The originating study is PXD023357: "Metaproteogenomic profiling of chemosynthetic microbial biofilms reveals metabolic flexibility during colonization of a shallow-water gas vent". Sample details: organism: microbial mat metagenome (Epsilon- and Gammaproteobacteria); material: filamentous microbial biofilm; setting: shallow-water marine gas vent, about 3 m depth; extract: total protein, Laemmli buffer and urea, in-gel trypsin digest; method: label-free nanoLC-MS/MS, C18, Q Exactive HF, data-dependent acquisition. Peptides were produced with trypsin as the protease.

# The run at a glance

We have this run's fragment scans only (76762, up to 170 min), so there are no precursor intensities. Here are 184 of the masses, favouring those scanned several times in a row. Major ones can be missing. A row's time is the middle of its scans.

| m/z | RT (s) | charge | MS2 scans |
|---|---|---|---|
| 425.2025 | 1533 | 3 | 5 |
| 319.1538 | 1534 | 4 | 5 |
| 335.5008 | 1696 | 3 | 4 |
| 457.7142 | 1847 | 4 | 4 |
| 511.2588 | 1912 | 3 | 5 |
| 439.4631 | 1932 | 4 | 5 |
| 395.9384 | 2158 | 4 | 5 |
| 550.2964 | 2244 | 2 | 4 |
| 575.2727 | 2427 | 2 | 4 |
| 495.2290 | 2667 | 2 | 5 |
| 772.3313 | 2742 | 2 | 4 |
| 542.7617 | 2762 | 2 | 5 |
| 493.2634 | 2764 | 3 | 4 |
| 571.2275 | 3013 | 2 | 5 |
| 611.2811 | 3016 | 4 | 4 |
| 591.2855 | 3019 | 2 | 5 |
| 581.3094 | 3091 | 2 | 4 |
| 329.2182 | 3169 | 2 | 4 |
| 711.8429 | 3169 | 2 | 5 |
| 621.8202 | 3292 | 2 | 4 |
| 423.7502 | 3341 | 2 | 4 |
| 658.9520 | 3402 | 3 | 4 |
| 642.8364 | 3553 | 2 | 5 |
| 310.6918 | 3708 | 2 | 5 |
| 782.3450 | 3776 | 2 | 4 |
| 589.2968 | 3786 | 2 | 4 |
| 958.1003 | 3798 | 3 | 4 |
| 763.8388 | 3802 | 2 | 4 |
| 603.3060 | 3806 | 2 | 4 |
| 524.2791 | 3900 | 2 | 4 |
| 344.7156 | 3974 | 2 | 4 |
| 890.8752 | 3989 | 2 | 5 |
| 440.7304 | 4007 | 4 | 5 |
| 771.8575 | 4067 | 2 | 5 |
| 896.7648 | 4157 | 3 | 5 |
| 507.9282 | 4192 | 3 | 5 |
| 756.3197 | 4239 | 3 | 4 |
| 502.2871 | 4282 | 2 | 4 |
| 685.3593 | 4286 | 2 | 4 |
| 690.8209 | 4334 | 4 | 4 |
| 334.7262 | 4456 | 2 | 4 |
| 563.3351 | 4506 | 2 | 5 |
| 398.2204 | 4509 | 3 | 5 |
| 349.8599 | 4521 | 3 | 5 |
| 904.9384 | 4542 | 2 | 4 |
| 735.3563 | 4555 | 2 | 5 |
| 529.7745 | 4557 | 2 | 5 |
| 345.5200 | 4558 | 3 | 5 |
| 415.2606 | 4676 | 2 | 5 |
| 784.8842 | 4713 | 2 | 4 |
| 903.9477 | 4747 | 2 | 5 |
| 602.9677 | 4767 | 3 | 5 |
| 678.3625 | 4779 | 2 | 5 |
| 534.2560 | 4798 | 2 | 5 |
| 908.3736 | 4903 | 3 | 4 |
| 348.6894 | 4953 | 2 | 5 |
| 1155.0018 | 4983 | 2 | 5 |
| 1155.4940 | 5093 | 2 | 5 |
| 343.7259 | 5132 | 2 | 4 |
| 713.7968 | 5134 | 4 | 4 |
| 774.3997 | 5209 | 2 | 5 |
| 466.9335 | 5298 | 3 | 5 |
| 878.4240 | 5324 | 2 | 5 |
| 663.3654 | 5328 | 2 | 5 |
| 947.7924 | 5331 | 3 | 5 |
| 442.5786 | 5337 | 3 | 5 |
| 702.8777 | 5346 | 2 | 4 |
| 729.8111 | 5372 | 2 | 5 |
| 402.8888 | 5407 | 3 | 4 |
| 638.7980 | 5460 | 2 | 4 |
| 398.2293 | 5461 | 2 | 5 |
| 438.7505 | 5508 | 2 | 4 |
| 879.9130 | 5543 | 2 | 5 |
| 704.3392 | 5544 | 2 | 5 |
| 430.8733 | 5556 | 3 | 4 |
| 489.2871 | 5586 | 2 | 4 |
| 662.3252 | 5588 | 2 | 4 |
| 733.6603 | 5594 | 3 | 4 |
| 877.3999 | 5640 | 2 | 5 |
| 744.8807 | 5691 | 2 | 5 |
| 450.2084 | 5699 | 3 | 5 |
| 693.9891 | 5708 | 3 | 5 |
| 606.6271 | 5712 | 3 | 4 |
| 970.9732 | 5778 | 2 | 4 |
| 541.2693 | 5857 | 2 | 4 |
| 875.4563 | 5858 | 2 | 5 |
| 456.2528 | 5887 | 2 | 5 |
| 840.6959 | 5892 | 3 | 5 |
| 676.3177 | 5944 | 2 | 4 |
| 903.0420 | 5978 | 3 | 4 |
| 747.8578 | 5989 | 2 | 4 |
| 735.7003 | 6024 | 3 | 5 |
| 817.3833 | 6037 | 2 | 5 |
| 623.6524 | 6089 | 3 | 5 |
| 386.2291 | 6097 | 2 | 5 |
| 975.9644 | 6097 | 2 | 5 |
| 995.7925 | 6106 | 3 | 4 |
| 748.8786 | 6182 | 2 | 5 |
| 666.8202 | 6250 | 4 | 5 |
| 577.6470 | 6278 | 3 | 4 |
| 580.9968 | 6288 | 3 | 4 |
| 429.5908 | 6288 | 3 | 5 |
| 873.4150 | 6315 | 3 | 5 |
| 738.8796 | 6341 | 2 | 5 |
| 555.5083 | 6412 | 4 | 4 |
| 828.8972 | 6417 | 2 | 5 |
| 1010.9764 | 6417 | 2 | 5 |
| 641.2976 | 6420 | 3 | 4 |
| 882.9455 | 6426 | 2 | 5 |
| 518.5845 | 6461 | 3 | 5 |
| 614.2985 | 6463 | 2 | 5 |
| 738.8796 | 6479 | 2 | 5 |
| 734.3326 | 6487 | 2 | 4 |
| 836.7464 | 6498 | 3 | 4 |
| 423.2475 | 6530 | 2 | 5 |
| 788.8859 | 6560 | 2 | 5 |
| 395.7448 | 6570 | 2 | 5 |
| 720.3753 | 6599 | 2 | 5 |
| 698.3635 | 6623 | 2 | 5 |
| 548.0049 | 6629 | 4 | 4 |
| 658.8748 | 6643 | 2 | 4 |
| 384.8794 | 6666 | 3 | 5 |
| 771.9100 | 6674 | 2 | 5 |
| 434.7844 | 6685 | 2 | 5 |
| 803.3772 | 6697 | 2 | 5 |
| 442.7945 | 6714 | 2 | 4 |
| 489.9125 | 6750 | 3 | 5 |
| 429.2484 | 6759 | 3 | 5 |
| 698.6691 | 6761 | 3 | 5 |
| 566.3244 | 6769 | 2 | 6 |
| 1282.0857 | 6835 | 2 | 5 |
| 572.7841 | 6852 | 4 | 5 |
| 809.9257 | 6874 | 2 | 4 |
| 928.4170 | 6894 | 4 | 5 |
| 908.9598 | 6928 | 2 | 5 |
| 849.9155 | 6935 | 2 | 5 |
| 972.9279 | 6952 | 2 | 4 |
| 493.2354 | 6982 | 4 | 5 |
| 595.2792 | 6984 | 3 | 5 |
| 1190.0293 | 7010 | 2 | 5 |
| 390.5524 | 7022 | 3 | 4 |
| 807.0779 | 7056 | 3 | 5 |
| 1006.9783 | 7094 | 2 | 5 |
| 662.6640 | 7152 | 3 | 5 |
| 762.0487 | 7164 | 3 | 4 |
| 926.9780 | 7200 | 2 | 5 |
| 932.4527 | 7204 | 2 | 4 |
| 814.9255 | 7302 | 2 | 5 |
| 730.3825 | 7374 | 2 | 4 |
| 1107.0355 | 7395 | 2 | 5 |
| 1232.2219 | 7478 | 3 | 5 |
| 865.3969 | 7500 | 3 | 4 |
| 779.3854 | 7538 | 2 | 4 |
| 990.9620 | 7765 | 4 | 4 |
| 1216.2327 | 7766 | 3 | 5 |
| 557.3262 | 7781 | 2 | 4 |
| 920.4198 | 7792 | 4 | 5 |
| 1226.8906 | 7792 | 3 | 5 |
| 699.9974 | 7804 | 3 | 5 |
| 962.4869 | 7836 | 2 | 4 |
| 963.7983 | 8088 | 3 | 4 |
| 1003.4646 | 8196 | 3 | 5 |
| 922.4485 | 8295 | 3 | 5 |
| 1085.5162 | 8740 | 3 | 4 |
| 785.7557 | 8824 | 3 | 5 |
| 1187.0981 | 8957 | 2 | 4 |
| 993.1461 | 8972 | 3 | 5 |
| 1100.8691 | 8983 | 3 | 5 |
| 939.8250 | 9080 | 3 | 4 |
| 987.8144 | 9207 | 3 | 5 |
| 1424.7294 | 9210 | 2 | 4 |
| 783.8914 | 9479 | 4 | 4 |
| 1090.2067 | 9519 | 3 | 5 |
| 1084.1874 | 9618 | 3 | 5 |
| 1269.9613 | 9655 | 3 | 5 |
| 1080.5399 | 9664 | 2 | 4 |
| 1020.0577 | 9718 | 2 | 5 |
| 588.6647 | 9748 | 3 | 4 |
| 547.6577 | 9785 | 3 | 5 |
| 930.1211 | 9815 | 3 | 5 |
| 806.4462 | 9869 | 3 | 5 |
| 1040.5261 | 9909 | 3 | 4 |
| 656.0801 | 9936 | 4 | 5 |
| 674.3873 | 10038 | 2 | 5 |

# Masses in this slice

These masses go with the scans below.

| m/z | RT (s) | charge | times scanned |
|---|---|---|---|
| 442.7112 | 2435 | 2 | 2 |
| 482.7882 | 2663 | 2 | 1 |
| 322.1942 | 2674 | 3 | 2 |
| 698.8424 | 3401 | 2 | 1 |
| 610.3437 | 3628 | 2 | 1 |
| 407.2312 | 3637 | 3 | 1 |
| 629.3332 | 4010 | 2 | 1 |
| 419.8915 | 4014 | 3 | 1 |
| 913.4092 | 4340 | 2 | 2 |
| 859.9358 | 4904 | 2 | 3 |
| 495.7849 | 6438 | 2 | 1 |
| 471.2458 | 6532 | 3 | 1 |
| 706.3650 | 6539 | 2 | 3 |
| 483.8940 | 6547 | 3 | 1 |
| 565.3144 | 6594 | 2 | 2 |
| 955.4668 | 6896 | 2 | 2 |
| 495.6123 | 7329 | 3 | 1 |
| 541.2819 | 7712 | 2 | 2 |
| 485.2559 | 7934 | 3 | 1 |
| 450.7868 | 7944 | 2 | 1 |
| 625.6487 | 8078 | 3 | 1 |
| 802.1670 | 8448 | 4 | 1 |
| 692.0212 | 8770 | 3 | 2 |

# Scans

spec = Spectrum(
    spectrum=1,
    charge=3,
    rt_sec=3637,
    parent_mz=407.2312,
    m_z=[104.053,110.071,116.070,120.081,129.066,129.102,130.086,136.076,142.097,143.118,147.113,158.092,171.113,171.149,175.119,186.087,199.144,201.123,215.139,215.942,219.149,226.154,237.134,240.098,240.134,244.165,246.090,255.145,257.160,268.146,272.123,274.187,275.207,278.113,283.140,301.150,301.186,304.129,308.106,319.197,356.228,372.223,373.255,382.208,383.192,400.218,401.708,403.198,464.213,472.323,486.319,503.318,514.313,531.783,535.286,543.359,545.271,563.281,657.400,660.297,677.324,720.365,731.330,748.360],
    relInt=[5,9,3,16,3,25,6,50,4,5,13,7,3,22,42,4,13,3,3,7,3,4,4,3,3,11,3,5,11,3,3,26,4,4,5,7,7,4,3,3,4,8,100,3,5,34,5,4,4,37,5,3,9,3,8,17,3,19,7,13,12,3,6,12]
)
Proposed peptides:
  KGDVYNAVVVR | 0.99
Assigned peaks: 175.119 y1; 274.187 y2; 373.255 y3; 472.323 y4; 543.359 y5; 657.400 y6; 301.150 b3; 400.218 b4; 563.281 b5; 677.324 b6; 748.360 b7; 158.092 y1-17; 257.160 y2-17; 356.228 y3-17; 283.140 b3-18; 382.208 b4-18; 383.192 b4-17; 545.271 b5-18; 660.297 b6-17; 731.330 b7-17; 372.223 a4; 535.286 a5; 720.365 a7; 143.118 internal-AV-28; 171.113 internal-AV; 171.149 internal-VV-28; 186.087 internal-NA; 199.144 internal-VV; 272.123 internal-GDV; 278.113 internal-YN; 136.076 Y immonium

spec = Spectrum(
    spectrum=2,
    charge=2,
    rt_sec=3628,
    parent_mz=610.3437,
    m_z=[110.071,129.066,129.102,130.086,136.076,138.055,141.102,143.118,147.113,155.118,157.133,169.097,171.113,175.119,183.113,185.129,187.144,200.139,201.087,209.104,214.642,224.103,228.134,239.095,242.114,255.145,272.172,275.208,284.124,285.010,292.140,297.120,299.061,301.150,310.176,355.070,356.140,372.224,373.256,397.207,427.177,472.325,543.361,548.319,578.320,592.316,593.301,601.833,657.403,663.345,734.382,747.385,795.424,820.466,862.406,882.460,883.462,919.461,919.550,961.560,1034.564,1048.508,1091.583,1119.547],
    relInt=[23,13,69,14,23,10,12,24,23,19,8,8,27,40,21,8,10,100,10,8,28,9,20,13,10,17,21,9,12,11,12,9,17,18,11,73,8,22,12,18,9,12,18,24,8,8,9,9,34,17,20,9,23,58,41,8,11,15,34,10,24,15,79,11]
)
The same neutral mass as scan 1, at another charge and at about the same time. Recurring here: that scan's b3, y1, y3, y4, y5 and y6.
Proposed peptides:
  KGDVYNAVVVR | 0.99
Assigned peaks: 175.119 y1; 373.256 y3; 472.325 y4; 543.361 y5; 657.403 y6; 820.466 y7; 1034.564 y9; 1091.583 y10; 301.150 b3; 169.097 b2-17; 284.124 b3-17; 601.833 parent-17^2; 136.076 Y immonium

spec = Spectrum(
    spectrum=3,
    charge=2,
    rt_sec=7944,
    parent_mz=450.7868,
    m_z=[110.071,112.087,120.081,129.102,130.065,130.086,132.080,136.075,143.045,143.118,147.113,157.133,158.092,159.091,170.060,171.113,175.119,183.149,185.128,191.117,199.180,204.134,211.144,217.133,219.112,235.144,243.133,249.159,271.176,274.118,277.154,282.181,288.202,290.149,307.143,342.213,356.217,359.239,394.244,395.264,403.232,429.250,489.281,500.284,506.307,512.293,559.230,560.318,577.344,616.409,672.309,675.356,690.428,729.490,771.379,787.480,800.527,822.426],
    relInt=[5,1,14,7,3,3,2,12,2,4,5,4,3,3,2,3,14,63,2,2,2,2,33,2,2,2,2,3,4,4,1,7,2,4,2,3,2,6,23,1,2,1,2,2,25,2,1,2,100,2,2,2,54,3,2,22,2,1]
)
Proposed peptides:
  LPIAFALR | 0.99
Assigned peaks: 175.119 y1; 288.202 y2; 359.239 y3; 506.307 y4; 577.344 y5; 690.428 y6; 787.480 y7; 394.244 y7^2; 211.144 b2; 395.264 b4; 158.092 y1-17; 271.176 y2-17; 342.213 y3-17; 489.281 y4-17; 560.318 y5-17; 183.149 a2; 157.133 internal-IA-28; 185.128 internal-IA; 191.117 internal-AF-28; 219.112 internal-AF; 282.181 internal-PIA; 290.149 internal-AFA; 403.232 internal-IAFA; 429.250 internal-PIAF; 500.284 internal-PIAFA; 112.087 R-17 immonium; 120.081 F immonium

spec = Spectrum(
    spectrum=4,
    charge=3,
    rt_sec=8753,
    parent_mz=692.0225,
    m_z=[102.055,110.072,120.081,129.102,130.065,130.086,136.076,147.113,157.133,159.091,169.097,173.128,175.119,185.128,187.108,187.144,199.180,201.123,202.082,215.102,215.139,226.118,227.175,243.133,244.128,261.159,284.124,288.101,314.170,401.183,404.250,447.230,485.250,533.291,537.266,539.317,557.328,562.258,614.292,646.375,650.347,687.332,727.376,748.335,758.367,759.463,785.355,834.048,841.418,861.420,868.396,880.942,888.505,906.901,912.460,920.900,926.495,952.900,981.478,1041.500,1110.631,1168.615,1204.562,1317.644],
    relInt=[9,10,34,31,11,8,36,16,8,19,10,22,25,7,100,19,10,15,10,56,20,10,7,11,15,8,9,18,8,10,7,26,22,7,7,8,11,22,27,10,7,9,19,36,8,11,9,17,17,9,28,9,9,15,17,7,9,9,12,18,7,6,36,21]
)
Proposed peptides:
  DVVSLDKLYEANLEYFR | 0.99
Assigned peaks: 175.119 y1; 485.250 y3; 614.292 y4; 727.376 y5; 841.418 y6; 912.460 y7; 1041.500 y8; 1204.562 y9; 1317.644 y10; 880.942 y14^2; 215.102 b2; 314.170 b3; 187.108 a2; 173.128 internal-SL-28; 201.123 internal-SL; 215.139 internal-LE-28; 243.133 internal-LE; 244.128 internal-DK; 102.055 E immonium; 120.081 F immonium; 136.076 Y immonium

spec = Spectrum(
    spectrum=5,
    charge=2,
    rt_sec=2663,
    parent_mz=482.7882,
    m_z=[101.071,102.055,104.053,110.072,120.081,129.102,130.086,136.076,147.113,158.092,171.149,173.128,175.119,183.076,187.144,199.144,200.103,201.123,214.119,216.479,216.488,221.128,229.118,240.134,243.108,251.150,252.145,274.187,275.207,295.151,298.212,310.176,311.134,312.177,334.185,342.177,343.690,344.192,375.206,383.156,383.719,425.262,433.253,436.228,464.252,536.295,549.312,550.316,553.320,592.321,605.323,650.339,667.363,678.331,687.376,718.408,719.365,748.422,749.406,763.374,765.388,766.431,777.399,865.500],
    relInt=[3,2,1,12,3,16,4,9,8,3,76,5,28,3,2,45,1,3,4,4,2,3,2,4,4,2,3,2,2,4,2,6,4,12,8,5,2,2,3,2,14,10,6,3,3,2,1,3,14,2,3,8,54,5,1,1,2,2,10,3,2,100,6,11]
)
Proposed peptides:
  VVVNQLHR | 0.99
Assigned peaks: 175.119 y1; 312.177 y2; 425.262 y3; 553.320 y4; 667.363 y5; 334.185 y5^2; 766.431 y6; 383.719 y6^2; 865.500 y7; 433.253 y7^2; 199.144 b2; 298.212 b3; 158.092 y1-17; 295.151 y2-17; 536.295 y4-17; 650.339 y5-17; 749.406 y6-17; 375.206 y6-17^2; 171.149 a2; 214.119 internal-VN; 243.108 internal-NQ; 251.150 internal-LH; 342.177 internal-VNQ; 101.071 Q immonium; 110.072 H immonium

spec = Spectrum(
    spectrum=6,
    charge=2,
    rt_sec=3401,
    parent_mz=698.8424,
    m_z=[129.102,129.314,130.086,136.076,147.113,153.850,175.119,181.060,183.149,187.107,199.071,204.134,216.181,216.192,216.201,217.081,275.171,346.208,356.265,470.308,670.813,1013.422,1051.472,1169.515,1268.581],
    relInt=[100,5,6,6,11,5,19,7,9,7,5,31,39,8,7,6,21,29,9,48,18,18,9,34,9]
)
Proposed peptides:
  KVGVEEDFM[Oxidation]AAGK | 0.99
Assigned peaks: 147.113 y1; 204.134 y2; 275.171 y3; 346.208 y4; 1013.422 y9; 1169.515 y11; 1268.581 y12; 1051.472 b9; 129.102 y1-18; 130.086 y1-17; 187.107 y2-17

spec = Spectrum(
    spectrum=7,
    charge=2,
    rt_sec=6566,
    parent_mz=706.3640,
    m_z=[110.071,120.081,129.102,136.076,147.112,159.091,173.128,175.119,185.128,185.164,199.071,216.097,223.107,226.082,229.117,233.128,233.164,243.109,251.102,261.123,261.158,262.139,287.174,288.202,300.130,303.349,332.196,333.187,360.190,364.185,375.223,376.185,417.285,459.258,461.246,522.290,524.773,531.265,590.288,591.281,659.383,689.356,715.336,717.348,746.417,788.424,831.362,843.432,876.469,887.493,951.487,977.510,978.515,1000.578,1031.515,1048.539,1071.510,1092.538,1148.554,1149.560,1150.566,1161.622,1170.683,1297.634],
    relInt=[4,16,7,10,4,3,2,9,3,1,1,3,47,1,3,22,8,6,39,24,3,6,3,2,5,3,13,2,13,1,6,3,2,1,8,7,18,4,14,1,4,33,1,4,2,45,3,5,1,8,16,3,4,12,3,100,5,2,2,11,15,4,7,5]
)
Proposed peptides:
  SYIPYVVEQTGR | 0.99
Assigned peaks: 175.119 y1; 333.187 y3; 590.288 y5; 689.356 y6; 788.424 y7; 1048.539 y9; 524.773 y9^2; 1161.622 y10; 251.102 b2; 364.185 b3; 951.487 b8; 1031.515 y9-17; 223.107 a2; 229.117 internal-VE; 233.128 internal-PY-28; 261.123 internal-PY; 360.190 internal-PYV; 459.258 internal-PYVV; 136.076 Y immonium

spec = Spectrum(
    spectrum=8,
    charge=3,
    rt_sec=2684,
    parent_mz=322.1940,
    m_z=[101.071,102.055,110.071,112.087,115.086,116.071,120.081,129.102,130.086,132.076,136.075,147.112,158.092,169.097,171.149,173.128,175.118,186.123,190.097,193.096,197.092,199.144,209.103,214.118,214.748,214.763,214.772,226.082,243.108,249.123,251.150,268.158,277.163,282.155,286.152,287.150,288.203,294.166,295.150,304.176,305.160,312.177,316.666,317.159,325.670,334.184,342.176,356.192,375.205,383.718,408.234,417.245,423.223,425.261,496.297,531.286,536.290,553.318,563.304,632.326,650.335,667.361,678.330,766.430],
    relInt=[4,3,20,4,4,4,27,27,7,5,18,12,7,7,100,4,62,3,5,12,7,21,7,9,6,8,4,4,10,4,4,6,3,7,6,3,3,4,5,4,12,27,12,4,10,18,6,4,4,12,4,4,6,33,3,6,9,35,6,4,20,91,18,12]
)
The same neutral mass as scan 5, in a different charge state and at about the same time. Recurring here: scan 5's y1, y2, y3, y4, y5, y5^2, y6 and y6^2.
Proposed peptides:
  VVVNQLHR | 0.99
Assigned peaks: 175.118 y1; 312.177 y2; 425.261 y3; 553.318 y4; 277.163 y4^2; 667.361 y5; 334.184 y5^2; 766.430 y6; 383.718 y6^2; 199.144 b2; 158.092 y1-17; 294.166 y2-18; 295.150 y2-17; 408.234 y3-17; 536.290 y4-17; 650.335 y5-17; 325.670 y5-17^2; 375.205 y6-17^2; 171.149 a2; 186.123 internal-VN-28; 214.118 internal-VN; 243.108 internal-NQ; 251.150 internal-LH; 342.176 internal-VNQ; 356.192 internal-NQL; 101.071 Q immonium; 110.071 H immonium; 112.087 R-17 immonium

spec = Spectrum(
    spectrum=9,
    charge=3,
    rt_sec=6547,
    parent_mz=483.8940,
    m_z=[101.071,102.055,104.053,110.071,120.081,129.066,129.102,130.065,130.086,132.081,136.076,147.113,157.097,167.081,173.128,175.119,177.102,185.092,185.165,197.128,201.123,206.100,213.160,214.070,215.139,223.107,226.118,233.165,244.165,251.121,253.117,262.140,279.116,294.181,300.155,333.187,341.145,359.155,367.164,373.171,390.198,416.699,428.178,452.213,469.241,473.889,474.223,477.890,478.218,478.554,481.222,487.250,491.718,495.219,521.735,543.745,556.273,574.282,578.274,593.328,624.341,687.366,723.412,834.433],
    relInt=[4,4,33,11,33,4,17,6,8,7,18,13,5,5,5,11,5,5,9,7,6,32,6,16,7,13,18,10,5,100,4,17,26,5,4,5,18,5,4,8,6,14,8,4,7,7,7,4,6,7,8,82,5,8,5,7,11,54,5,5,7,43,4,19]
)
Proposed peptides:
  SYIPYVVEQTGR, carrying a calcium ion in place of two protons (+37.947 Da) at an undetermined site | 0.20
  KEQTSC[Carbamidomethyl]NVEEPK picked at isotope +1 | 0.10
Different peptides fit this precursor.
Assigned peaks for the leading candidate: 175.119 y1; 333.187 y3; 495.219 y8^2; 543.745 y9^2; 223.107 a2; 477.890 parent-18^3; 478.218 parent-17^3; 101.071 Q immonium; 136.076 Y immonium; 478.554 parent-17^3 M+1

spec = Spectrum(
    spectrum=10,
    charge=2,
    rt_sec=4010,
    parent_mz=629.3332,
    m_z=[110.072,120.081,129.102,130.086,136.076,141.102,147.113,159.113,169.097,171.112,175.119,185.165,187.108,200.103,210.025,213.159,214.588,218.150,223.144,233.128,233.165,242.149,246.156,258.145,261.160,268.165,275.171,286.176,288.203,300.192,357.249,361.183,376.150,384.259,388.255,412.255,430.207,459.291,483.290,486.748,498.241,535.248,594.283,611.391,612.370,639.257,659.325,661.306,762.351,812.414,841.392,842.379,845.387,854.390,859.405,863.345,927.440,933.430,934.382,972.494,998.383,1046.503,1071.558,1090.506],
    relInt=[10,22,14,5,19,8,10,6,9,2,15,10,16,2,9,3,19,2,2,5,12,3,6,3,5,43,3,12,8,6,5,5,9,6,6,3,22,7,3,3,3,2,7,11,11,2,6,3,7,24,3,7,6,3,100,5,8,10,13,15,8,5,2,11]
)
Proposed peptides:
  VSVLPTYHGER | 0.99
Assigned peaks: 175.119 y1; 361.183 y3; 498.241 y4; 661.306 y5; 762.351 y6; 859.405 y7; 430.207 y7^2; 972.494 y8; 486.748 y8^2; 1071.558 y9; 187.108 b2; 286.176 b3; 841.392 y7-18; 842.379 y7-17; 169.097 b2-18; 268.165 b3-18; 159.113 a2; 185.165 internal-VL-28; 213.159 internal-VL; 300.192 internal-SVL; 110.072 H immonium; 136.076 Y immonium

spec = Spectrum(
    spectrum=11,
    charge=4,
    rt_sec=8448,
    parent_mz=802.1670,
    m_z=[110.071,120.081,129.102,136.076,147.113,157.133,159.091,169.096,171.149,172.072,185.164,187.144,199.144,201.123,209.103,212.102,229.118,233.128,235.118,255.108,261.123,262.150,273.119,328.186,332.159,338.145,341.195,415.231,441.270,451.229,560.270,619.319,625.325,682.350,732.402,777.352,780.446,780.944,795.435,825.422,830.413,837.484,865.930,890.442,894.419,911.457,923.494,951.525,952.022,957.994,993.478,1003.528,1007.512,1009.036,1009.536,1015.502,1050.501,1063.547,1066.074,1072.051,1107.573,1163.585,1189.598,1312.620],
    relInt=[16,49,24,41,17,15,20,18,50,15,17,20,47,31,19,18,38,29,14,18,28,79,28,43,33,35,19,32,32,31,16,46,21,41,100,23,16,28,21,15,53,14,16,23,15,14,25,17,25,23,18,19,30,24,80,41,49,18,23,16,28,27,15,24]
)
Proposed peptides:
  VVVTGLGMINSVGHDKESSFAAILNGEC[Carbamidomethyl]GIK picked at isotope +3 | 0.60
Assigned peaks: 147.113 y1; 332.159 y6^2; 777.352 y7; 890.442 y8; 1003.528 y9; 199.144 b2; 129.102 y1-18; 795.435 b16-18^2; 171.149 a2; 110.071 H immonium; 120.081 F immonium

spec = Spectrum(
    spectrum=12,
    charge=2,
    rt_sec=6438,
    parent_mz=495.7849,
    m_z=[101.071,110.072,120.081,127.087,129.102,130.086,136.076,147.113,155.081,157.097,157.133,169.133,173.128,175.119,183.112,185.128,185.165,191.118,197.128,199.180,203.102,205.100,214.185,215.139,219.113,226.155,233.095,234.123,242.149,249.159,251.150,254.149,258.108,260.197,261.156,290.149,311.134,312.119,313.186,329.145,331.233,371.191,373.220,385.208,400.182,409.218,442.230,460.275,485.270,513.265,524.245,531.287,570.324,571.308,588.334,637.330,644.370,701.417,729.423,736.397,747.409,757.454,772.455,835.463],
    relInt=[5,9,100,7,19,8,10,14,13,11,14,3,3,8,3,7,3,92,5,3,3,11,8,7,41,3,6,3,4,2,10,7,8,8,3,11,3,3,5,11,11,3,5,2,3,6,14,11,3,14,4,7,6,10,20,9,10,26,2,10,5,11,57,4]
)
Proposed peptides:
  AFAIQEALK | 0.75
  AFAIQEAIK | 0.25
Leucine and isoleucine cannot be told apart here.
Assigned peaks for the leading candidate: 147.113 y1; 260.197 y2; 331.233 y3; 460.275 y4; 588.334 y5; 701.417 y6; 772.455 y7; 219.113 b2; 290.149 b3; 531.287 b5; 129.102 y1-18; 130.086 y1-17; 570.324 y5-18; 571.308 y5-17; 191.118 a2; 157.133 internal-AI-28; 185.128 internal-AI; 242.149 internal-IQ; 258.108 internal-QE; 311.134 internal-QEA-18; 313.186 internal-AIQ; 329.145 internal-QEA; 371.191 internal-IQE; 442.230 internal-AIQE; 101.071 Q immonium; 120.081 F immonium

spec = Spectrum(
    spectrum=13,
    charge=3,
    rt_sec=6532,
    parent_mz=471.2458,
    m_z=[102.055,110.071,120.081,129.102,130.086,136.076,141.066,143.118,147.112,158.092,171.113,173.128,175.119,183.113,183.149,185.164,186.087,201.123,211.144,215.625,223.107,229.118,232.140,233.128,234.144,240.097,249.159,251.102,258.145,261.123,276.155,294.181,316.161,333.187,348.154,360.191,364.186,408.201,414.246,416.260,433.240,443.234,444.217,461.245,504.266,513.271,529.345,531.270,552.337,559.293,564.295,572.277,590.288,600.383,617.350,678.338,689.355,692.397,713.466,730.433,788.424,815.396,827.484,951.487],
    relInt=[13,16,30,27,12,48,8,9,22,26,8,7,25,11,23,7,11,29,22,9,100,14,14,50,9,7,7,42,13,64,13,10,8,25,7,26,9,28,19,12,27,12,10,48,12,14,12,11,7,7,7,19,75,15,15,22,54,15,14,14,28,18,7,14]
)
The same neutral mass as scan 7, in a different charge state. Recurring here: scan 7's b2, b3, b8, y1, y3, y5, y6 and y7.
Proposed peptides:
  SYIPYVVEQTGR | 0.99
Assigned peaks: 175.119 y1; 232.140 y2; 333.187 y3; 590.288 y5; 689.355 y6; 788.424 y7; 251.102 b2; 364.186 b3; 951.487 b8; 158.092 y1-17; 316.161 y3-17; 443.234 y4-18; 444.217 y4-17; 572.277 y5-18; 223.107 a2; 183.149 internal-IP-28; 201.123 internal-VE-28; 211.144 internal-IP; 229.118 internal-VE; 233.128 internal-PY-28; 261.123 internal-PY; 360.191 internal-PYV; 102.055 E immonium; 136.076 Y immonium

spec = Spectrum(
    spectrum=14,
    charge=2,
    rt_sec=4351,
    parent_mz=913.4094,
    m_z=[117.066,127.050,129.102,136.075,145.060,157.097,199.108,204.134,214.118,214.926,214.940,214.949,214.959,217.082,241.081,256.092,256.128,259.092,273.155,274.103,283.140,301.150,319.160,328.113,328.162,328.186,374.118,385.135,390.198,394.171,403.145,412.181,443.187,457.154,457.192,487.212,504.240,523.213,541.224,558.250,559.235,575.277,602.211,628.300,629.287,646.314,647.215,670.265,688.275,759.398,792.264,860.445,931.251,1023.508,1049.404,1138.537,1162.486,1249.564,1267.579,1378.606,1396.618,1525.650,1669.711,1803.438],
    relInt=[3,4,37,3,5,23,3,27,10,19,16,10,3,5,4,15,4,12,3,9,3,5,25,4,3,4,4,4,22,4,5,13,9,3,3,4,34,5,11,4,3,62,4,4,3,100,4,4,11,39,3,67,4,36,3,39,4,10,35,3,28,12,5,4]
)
Proposed peptides: not identified

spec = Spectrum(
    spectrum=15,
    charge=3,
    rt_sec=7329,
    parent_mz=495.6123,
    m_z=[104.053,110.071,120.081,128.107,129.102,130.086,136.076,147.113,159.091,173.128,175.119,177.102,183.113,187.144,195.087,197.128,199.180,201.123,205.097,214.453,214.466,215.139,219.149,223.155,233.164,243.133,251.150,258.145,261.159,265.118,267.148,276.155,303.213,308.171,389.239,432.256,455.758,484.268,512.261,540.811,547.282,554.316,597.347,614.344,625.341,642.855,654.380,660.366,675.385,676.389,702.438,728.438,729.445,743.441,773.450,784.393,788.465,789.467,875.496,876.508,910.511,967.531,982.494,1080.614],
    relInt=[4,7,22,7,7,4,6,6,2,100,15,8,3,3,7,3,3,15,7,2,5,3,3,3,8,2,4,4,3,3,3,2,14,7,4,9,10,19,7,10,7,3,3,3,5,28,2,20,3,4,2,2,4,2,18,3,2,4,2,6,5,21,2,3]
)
Proposed peptides:
  SIGFIGHILDEKR | 0.99
Assigned peaks: 175.119 y1; 303.213 y2; 432.256 y3; 547.282 y4; 660.366 y5; 773.450 y6; 910.511 y7; 455.758 y7^2; 967.531 y8; 484.268 y8^2; 1080.614 y9; 540.811 y9^2; 614.344 y10^2; 642.855 y11^2; 201.123 b2; 258.145 b3; 183.113 b2-18; 173.128 a2; 177.102 internal-GF-28; 195.087 internal-GH; 205.097 internal-GF; 223.155 internal-HI-28; 233.164 internal-FI-28; 251.150 internal-HI; 261.159 internal-FI; 308.171 internal-IGH; 110.071 H immonium; 120.081 F immonium

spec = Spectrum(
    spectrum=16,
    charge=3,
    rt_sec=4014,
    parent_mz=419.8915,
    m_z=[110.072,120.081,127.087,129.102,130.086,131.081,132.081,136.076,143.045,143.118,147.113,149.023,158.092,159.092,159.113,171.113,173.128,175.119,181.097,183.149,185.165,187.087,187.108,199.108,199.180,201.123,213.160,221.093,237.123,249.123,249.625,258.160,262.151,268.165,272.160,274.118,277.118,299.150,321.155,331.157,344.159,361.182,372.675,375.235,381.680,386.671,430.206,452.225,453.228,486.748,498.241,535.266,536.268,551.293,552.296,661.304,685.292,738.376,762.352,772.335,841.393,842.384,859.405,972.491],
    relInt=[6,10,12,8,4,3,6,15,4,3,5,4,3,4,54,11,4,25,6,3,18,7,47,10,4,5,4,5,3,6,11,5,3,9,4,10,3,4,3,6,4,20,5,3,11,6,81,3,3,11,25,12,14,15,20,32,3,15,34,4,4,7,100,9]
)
The same neutral mass as scan 10, at another charge and at about the same time. Recurring here: that scan's y3, y4, y5, y6, y7, y7^2, y8 and y8^2.
Proposed peptides:
  VSVLPTYHGER | 0.99
Assigned peaks: 175.119 y1; 361.182 y3; 181.097 y3^2; 498.241 y4; 249.625 y4^2; 661.304 y5; 331.157 y5^2; 762.352 y6; 381.680 y6^2; 859.405 y7; 430.206 y7^2; 972.491 y8; 486.748 y8^2; 187.108 b2; 158.092 y1-17; 344.159 y3-17; 372.675 y6-18^2; 841.393 y7-18; 842.384 y7-17; 268.165 b3-18; 159.113 a2; 171.113 internal-PT-28; 185.165 internal-VL-28; 199.108 internal-PT; 213.160 internal-VL; 685.292 internal-PTYHGE; 110.072 H immonium; 136.076 Y immonium

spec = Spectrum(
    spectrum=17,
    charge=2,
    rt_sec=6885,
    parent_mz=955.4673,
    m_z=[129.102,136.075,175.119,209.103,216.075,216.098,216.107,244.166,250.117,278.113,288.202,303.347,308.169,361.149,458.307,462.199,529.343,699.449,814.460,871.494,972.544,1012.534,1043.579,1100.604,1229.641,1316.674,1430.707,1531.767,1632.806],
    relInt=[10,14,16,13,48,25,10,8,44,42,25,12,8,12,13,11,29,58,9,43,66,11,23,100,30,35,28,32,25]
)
Proposed peptides:
  NYTTNSEGATGDGIAAVLR | 0.99
Assigned peaks: 175.119 y1; 288.202 y2; 458.307 y4; 529.343 y5; 699.449 y7; 871.494 y9; 972.544 y10; 1043.579 y11; 1100.604 y12; 1229.641 y13; 1316.674 y14; 1430.707 y15; 1531.767 y16; 1632.806 y17; 278.113 b2; 361.149 b3-18; 462.199 b4-18; 250.117 a2; 216.098 internal-TN; 136.075 Y immonium

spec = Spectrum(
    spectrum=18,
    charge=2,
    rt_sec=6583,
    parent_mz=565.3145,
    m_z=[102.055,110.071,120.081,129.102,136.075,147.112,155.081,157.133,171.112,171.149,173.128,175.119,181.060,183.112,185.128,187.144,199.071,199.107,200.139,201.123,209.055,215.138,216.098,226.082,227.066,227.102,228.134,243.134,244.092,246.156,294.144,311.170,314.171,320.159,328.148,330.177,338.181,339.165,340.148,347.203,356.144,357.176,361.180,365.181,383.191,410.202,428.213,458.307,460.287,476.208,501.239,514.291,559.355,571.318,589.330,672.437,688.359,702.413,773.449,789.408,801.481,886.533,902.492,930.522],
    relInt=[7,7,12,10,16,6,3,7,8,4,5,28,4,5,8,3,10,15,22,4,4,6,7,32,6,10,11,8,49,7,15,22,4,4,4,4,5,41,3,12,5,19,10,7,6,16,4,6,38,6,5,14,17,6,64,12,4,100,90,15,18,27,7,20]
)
Proposed peptides:
  ENLALELTAR | 0.99
Assigned peaks: 175.119 y1; 246.156 y2; 347.203 y3; 460.287 y4; 589.330 y5; 702.413 y6; 773.449 y7; 886.533 y8; 244.092 b2; 357.176 b3; 428.213 b4; 330.177 y3-17; 571.318 y5-18; 226.082 b2-18; 227.066 b2-17; 339.165 b3-18; 340.148 b3-17; 410.202 b4-18; 102.055 a1; 216.098 a2; 157.133 internal-LA-28; 185.128 internal-LA; 187.144 internal-LT-28; 200.139 internal-NL-28; 215.138 internal-LT; 228.134 internal-NL; 243.134 internal-LE; 314.171 internal-ALE

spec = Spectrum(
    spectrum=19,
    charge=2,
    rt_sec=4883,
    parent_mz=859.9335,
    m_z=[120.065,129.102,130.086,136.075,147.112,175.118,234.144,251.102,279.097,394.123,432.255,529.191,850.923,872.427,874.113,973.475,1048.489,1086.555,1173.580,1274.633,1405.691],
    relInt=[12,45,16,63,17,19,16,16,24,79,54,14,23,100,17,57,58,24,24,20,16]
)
Proposed peptides: unidentified

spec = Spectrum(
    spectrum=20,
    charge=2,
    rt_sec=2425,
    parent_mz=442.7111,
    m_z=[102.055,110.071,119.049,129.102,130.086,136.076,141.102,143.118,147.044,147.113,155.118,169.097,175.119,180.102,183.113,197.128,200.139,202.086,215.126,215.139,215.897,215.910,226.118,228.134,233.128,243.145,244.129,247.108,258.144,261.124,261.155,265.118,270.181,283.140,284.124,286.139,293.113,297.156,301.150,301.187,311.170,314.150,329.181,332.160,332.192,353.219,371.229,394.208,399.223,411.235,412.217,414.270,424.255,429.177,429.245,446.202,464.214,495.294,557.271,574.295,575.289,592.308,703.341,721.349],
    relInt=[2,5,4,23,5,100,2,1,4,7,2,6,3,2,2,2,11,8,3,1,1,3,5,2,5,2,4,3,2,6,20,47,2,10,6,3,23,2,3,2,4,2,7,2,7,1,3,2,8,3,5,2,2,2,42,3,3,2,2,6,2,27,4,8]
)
Proposed peptides:
  YEYPANK | 0.99
Assigned peaks: 147.113 y1; 261.155 y2; 332.192 y3; 429.245 y4; 215.126 y4^2; 592.308 y5; 721.349 y6; 293.113 b2; 129.102 y1-18; 130.086 y1-17; 243.145 y2-18; 244.129 y2-17; 411.235 y4-18; 412.217 y4-17; 703.341 y6-18; 265.118 a2; 141.102 internal-PA-28; 169.097 internal-PA; 233.128 internal-YP-28; 261.124 internal-YP; 283.140 internal-PAN; 332.160 internal-YPA; 446.202 internal-YPAN; 102.055 E immonium; 136.076 Y immonium

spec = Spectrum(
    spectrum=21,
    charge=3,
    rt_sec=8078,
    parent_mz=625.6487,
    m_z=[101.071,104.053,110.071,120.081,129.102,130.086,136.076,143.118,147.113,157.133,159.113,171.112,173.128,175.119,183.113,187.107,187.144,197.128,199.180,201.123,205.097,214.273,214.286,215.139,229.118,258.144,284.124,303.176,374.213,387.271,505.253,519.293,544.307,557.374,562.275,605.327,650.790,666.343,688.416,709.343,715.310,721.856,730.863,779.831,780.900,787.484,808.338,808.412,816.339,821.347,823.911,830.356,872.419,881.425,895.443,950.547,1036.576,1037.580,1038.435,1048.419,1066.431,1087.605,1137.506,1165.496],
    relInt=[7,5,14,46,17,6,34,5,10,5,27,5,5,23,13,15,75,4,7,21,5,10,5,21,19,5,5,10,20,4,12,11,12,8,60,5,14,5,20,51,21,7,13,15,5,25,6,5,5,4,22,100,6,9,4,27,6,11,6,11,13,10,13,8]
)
Proposed peptides:
  LDSVEDEHYVMAVLVR | 0.99
Assigned peaks: 175.119 y1; 387.271 y3; 557.374 y5; 688.416 y6; 787.484 y7; 950.547 y8; 1087.605 y9; 544.307 y9^2; 666.343 y11^2; 730.863 y12^2; 823.911 y14^2; 881.425 y15^2; 229.118 b2; 721.856 y12-18^2; 872.419 y15-18^2; 201.123 a2; 104.053 M immonium; 110.071 H immonium; 136.076 Y immonium

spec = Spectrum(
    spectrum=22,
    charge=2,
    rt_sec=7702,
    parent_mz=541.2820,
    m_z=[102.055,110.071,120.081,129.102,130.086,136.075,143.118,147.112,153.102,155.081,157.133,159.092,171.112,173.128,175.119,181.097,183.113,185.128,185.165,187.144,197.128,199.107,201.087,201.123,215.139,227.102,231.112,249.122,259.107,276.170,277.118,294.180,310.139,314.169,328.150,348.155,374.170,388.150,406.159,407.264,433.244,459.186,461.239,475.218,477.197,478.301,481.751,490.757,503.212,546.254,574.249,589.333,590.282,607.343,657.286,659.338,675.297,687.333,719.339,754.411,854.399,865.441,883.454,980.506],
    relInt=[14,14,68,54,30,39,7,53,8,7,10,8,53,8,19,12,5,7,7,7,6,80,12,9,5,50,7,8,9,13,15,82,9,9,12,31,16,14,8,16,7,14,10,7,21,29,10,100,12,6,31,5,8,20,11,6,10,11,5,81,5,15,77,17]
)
Proposed peptides:
  TPEFEAIFK | 0.99
Assigned peaks: 147.112 y1; 294.180 y2; 407.264 y3; 478.301 y4; 607.343 y5; 754.411 y6; 883.454 y7; 980.506 y8; 490.757 y8^2; 199.107 b2; 328.150 b3; 475.218 b4; 675.297 b6; 129.102 y1-18; 130.086 y1-17; 276.170 y2-18; 589.333 y5-18; 865.441 y7-18; 481.751 y8-18^2; 181.097 b2-18; 310.139 b3-18; 657.286 b6-18; 171.112 a2; 157.133 internal-AI-28; 185.128 internal-AI; 201.087 internal-EA; 227.102 internal-PE; 249.122 internal-EF-28; 259.107 internal-EF-18; 277.118 internal-EF; 314.169 internal-EAI; 348.155 internal-FEA; 374.170 internal-PEF; 388.150 internal-EFE-18; 406.159 internal-EFE; 461.239 internal-FEAI; 477.197 internal-EFEA; 503.212 internal-PEFE; 574.249 internal-PEFEA; 687.333 internal-PEFEAI; 102.055 E immonium; 120.081 F immonium

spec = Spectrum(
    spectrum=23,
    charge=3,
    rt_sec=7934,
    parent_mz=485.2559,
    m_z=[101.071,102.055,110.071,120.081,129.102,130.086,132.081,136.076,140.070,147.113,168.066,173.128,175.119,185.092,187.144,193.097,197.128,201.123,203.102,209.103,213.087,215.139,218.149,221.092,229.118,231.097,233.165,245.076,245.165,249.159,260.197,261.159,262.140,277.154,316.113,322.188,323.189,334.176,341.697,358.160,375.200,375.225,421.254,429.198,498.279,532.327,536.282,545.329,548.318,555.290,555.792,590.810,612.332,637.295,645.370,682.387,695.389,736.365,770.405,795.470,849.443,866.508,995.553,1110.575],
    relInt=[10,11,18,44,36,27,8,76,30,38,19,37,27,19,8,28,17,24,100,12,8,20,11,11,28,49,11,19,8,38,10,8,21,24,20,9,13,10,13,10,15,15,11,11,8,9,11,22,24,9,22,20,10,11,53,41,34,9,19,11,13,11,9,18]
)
Proposed peptides:
  TEIDEAIHAVLDK | 0.99
Assigned peaks: 147.113 y1; 262.140 y2; 375.225 y3; 545.329 y5; 682.387 y6; 341.697 y6^2; 795.470 y7; 866.508 y8; 995.553 y9; 498.279 y9^2; 1110.575 y10; 555.792 y10^2; 612.332 y11^2; 231.097 b2; 129.102 y1-18; 130.086 y1-17; 213.087 b2-18; 203.102 a2; 316.113 internal-DEA; 322.188 internal-AIH; 358.160 internal-EID; 421.254 internal-IHAV; 429.198 internal-IDEA; 102.055 E immonium; 110.071 H immonium

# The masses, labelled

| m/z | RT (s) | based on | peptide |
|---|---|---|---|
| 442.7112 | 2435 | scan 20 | YEYPANK |
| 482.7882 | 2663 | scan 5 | VVVNQLHR |
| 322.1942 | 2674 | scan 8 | VVVNQLHR |
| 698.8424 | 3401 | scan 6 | KVGVEEDFM[Oxidation]AAGK |
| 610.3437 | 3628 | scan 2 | KGDVYNAVVVR |
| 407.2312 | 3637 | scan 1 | KGDVYNAVVVR |
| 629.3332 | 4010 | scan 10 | VSVLPTYHGER |
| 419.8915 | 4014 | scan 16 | VSVLPTYHGER |
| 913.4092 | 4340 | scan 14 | unassigned |
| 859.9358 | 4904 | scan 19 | unassigned |
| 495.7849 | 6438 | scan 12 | AFAIQEALK (I or L uncertain) |
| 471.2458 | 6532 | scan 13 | SYIPYVVEQTGR |
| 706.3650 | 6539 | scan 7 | SYIPYVVEQTGR |
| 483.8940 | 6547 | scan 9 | SYIPYVVEQTGR with a calcium ion in place of two protons (+37.947 Da) (unlocalised) (only a guess) |
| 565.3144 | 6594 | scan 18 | ENLALELTAR |
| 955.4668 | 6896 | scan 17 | NYTTNSEGATGDGIAAVLR |
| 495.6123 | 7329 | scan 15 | SIGFIGHILDEKR |
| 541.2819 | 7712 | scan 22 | TPEFEAIFK |
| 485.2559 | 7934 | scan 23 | TEIDEAIHAVLDK |
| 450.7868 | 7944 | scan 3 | LPIAFALR |
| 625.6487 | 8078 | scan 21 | LDSVEDEHYVMAVLVR |
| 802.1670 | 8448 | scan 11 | VVVTGLGMINSVGHDKESSFAAILNGEC[Carbamidomethyl]GIK picked at isotope +3 (uncertain) |
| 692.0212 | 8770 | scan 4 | DVVSLDKLYEANLEYFR |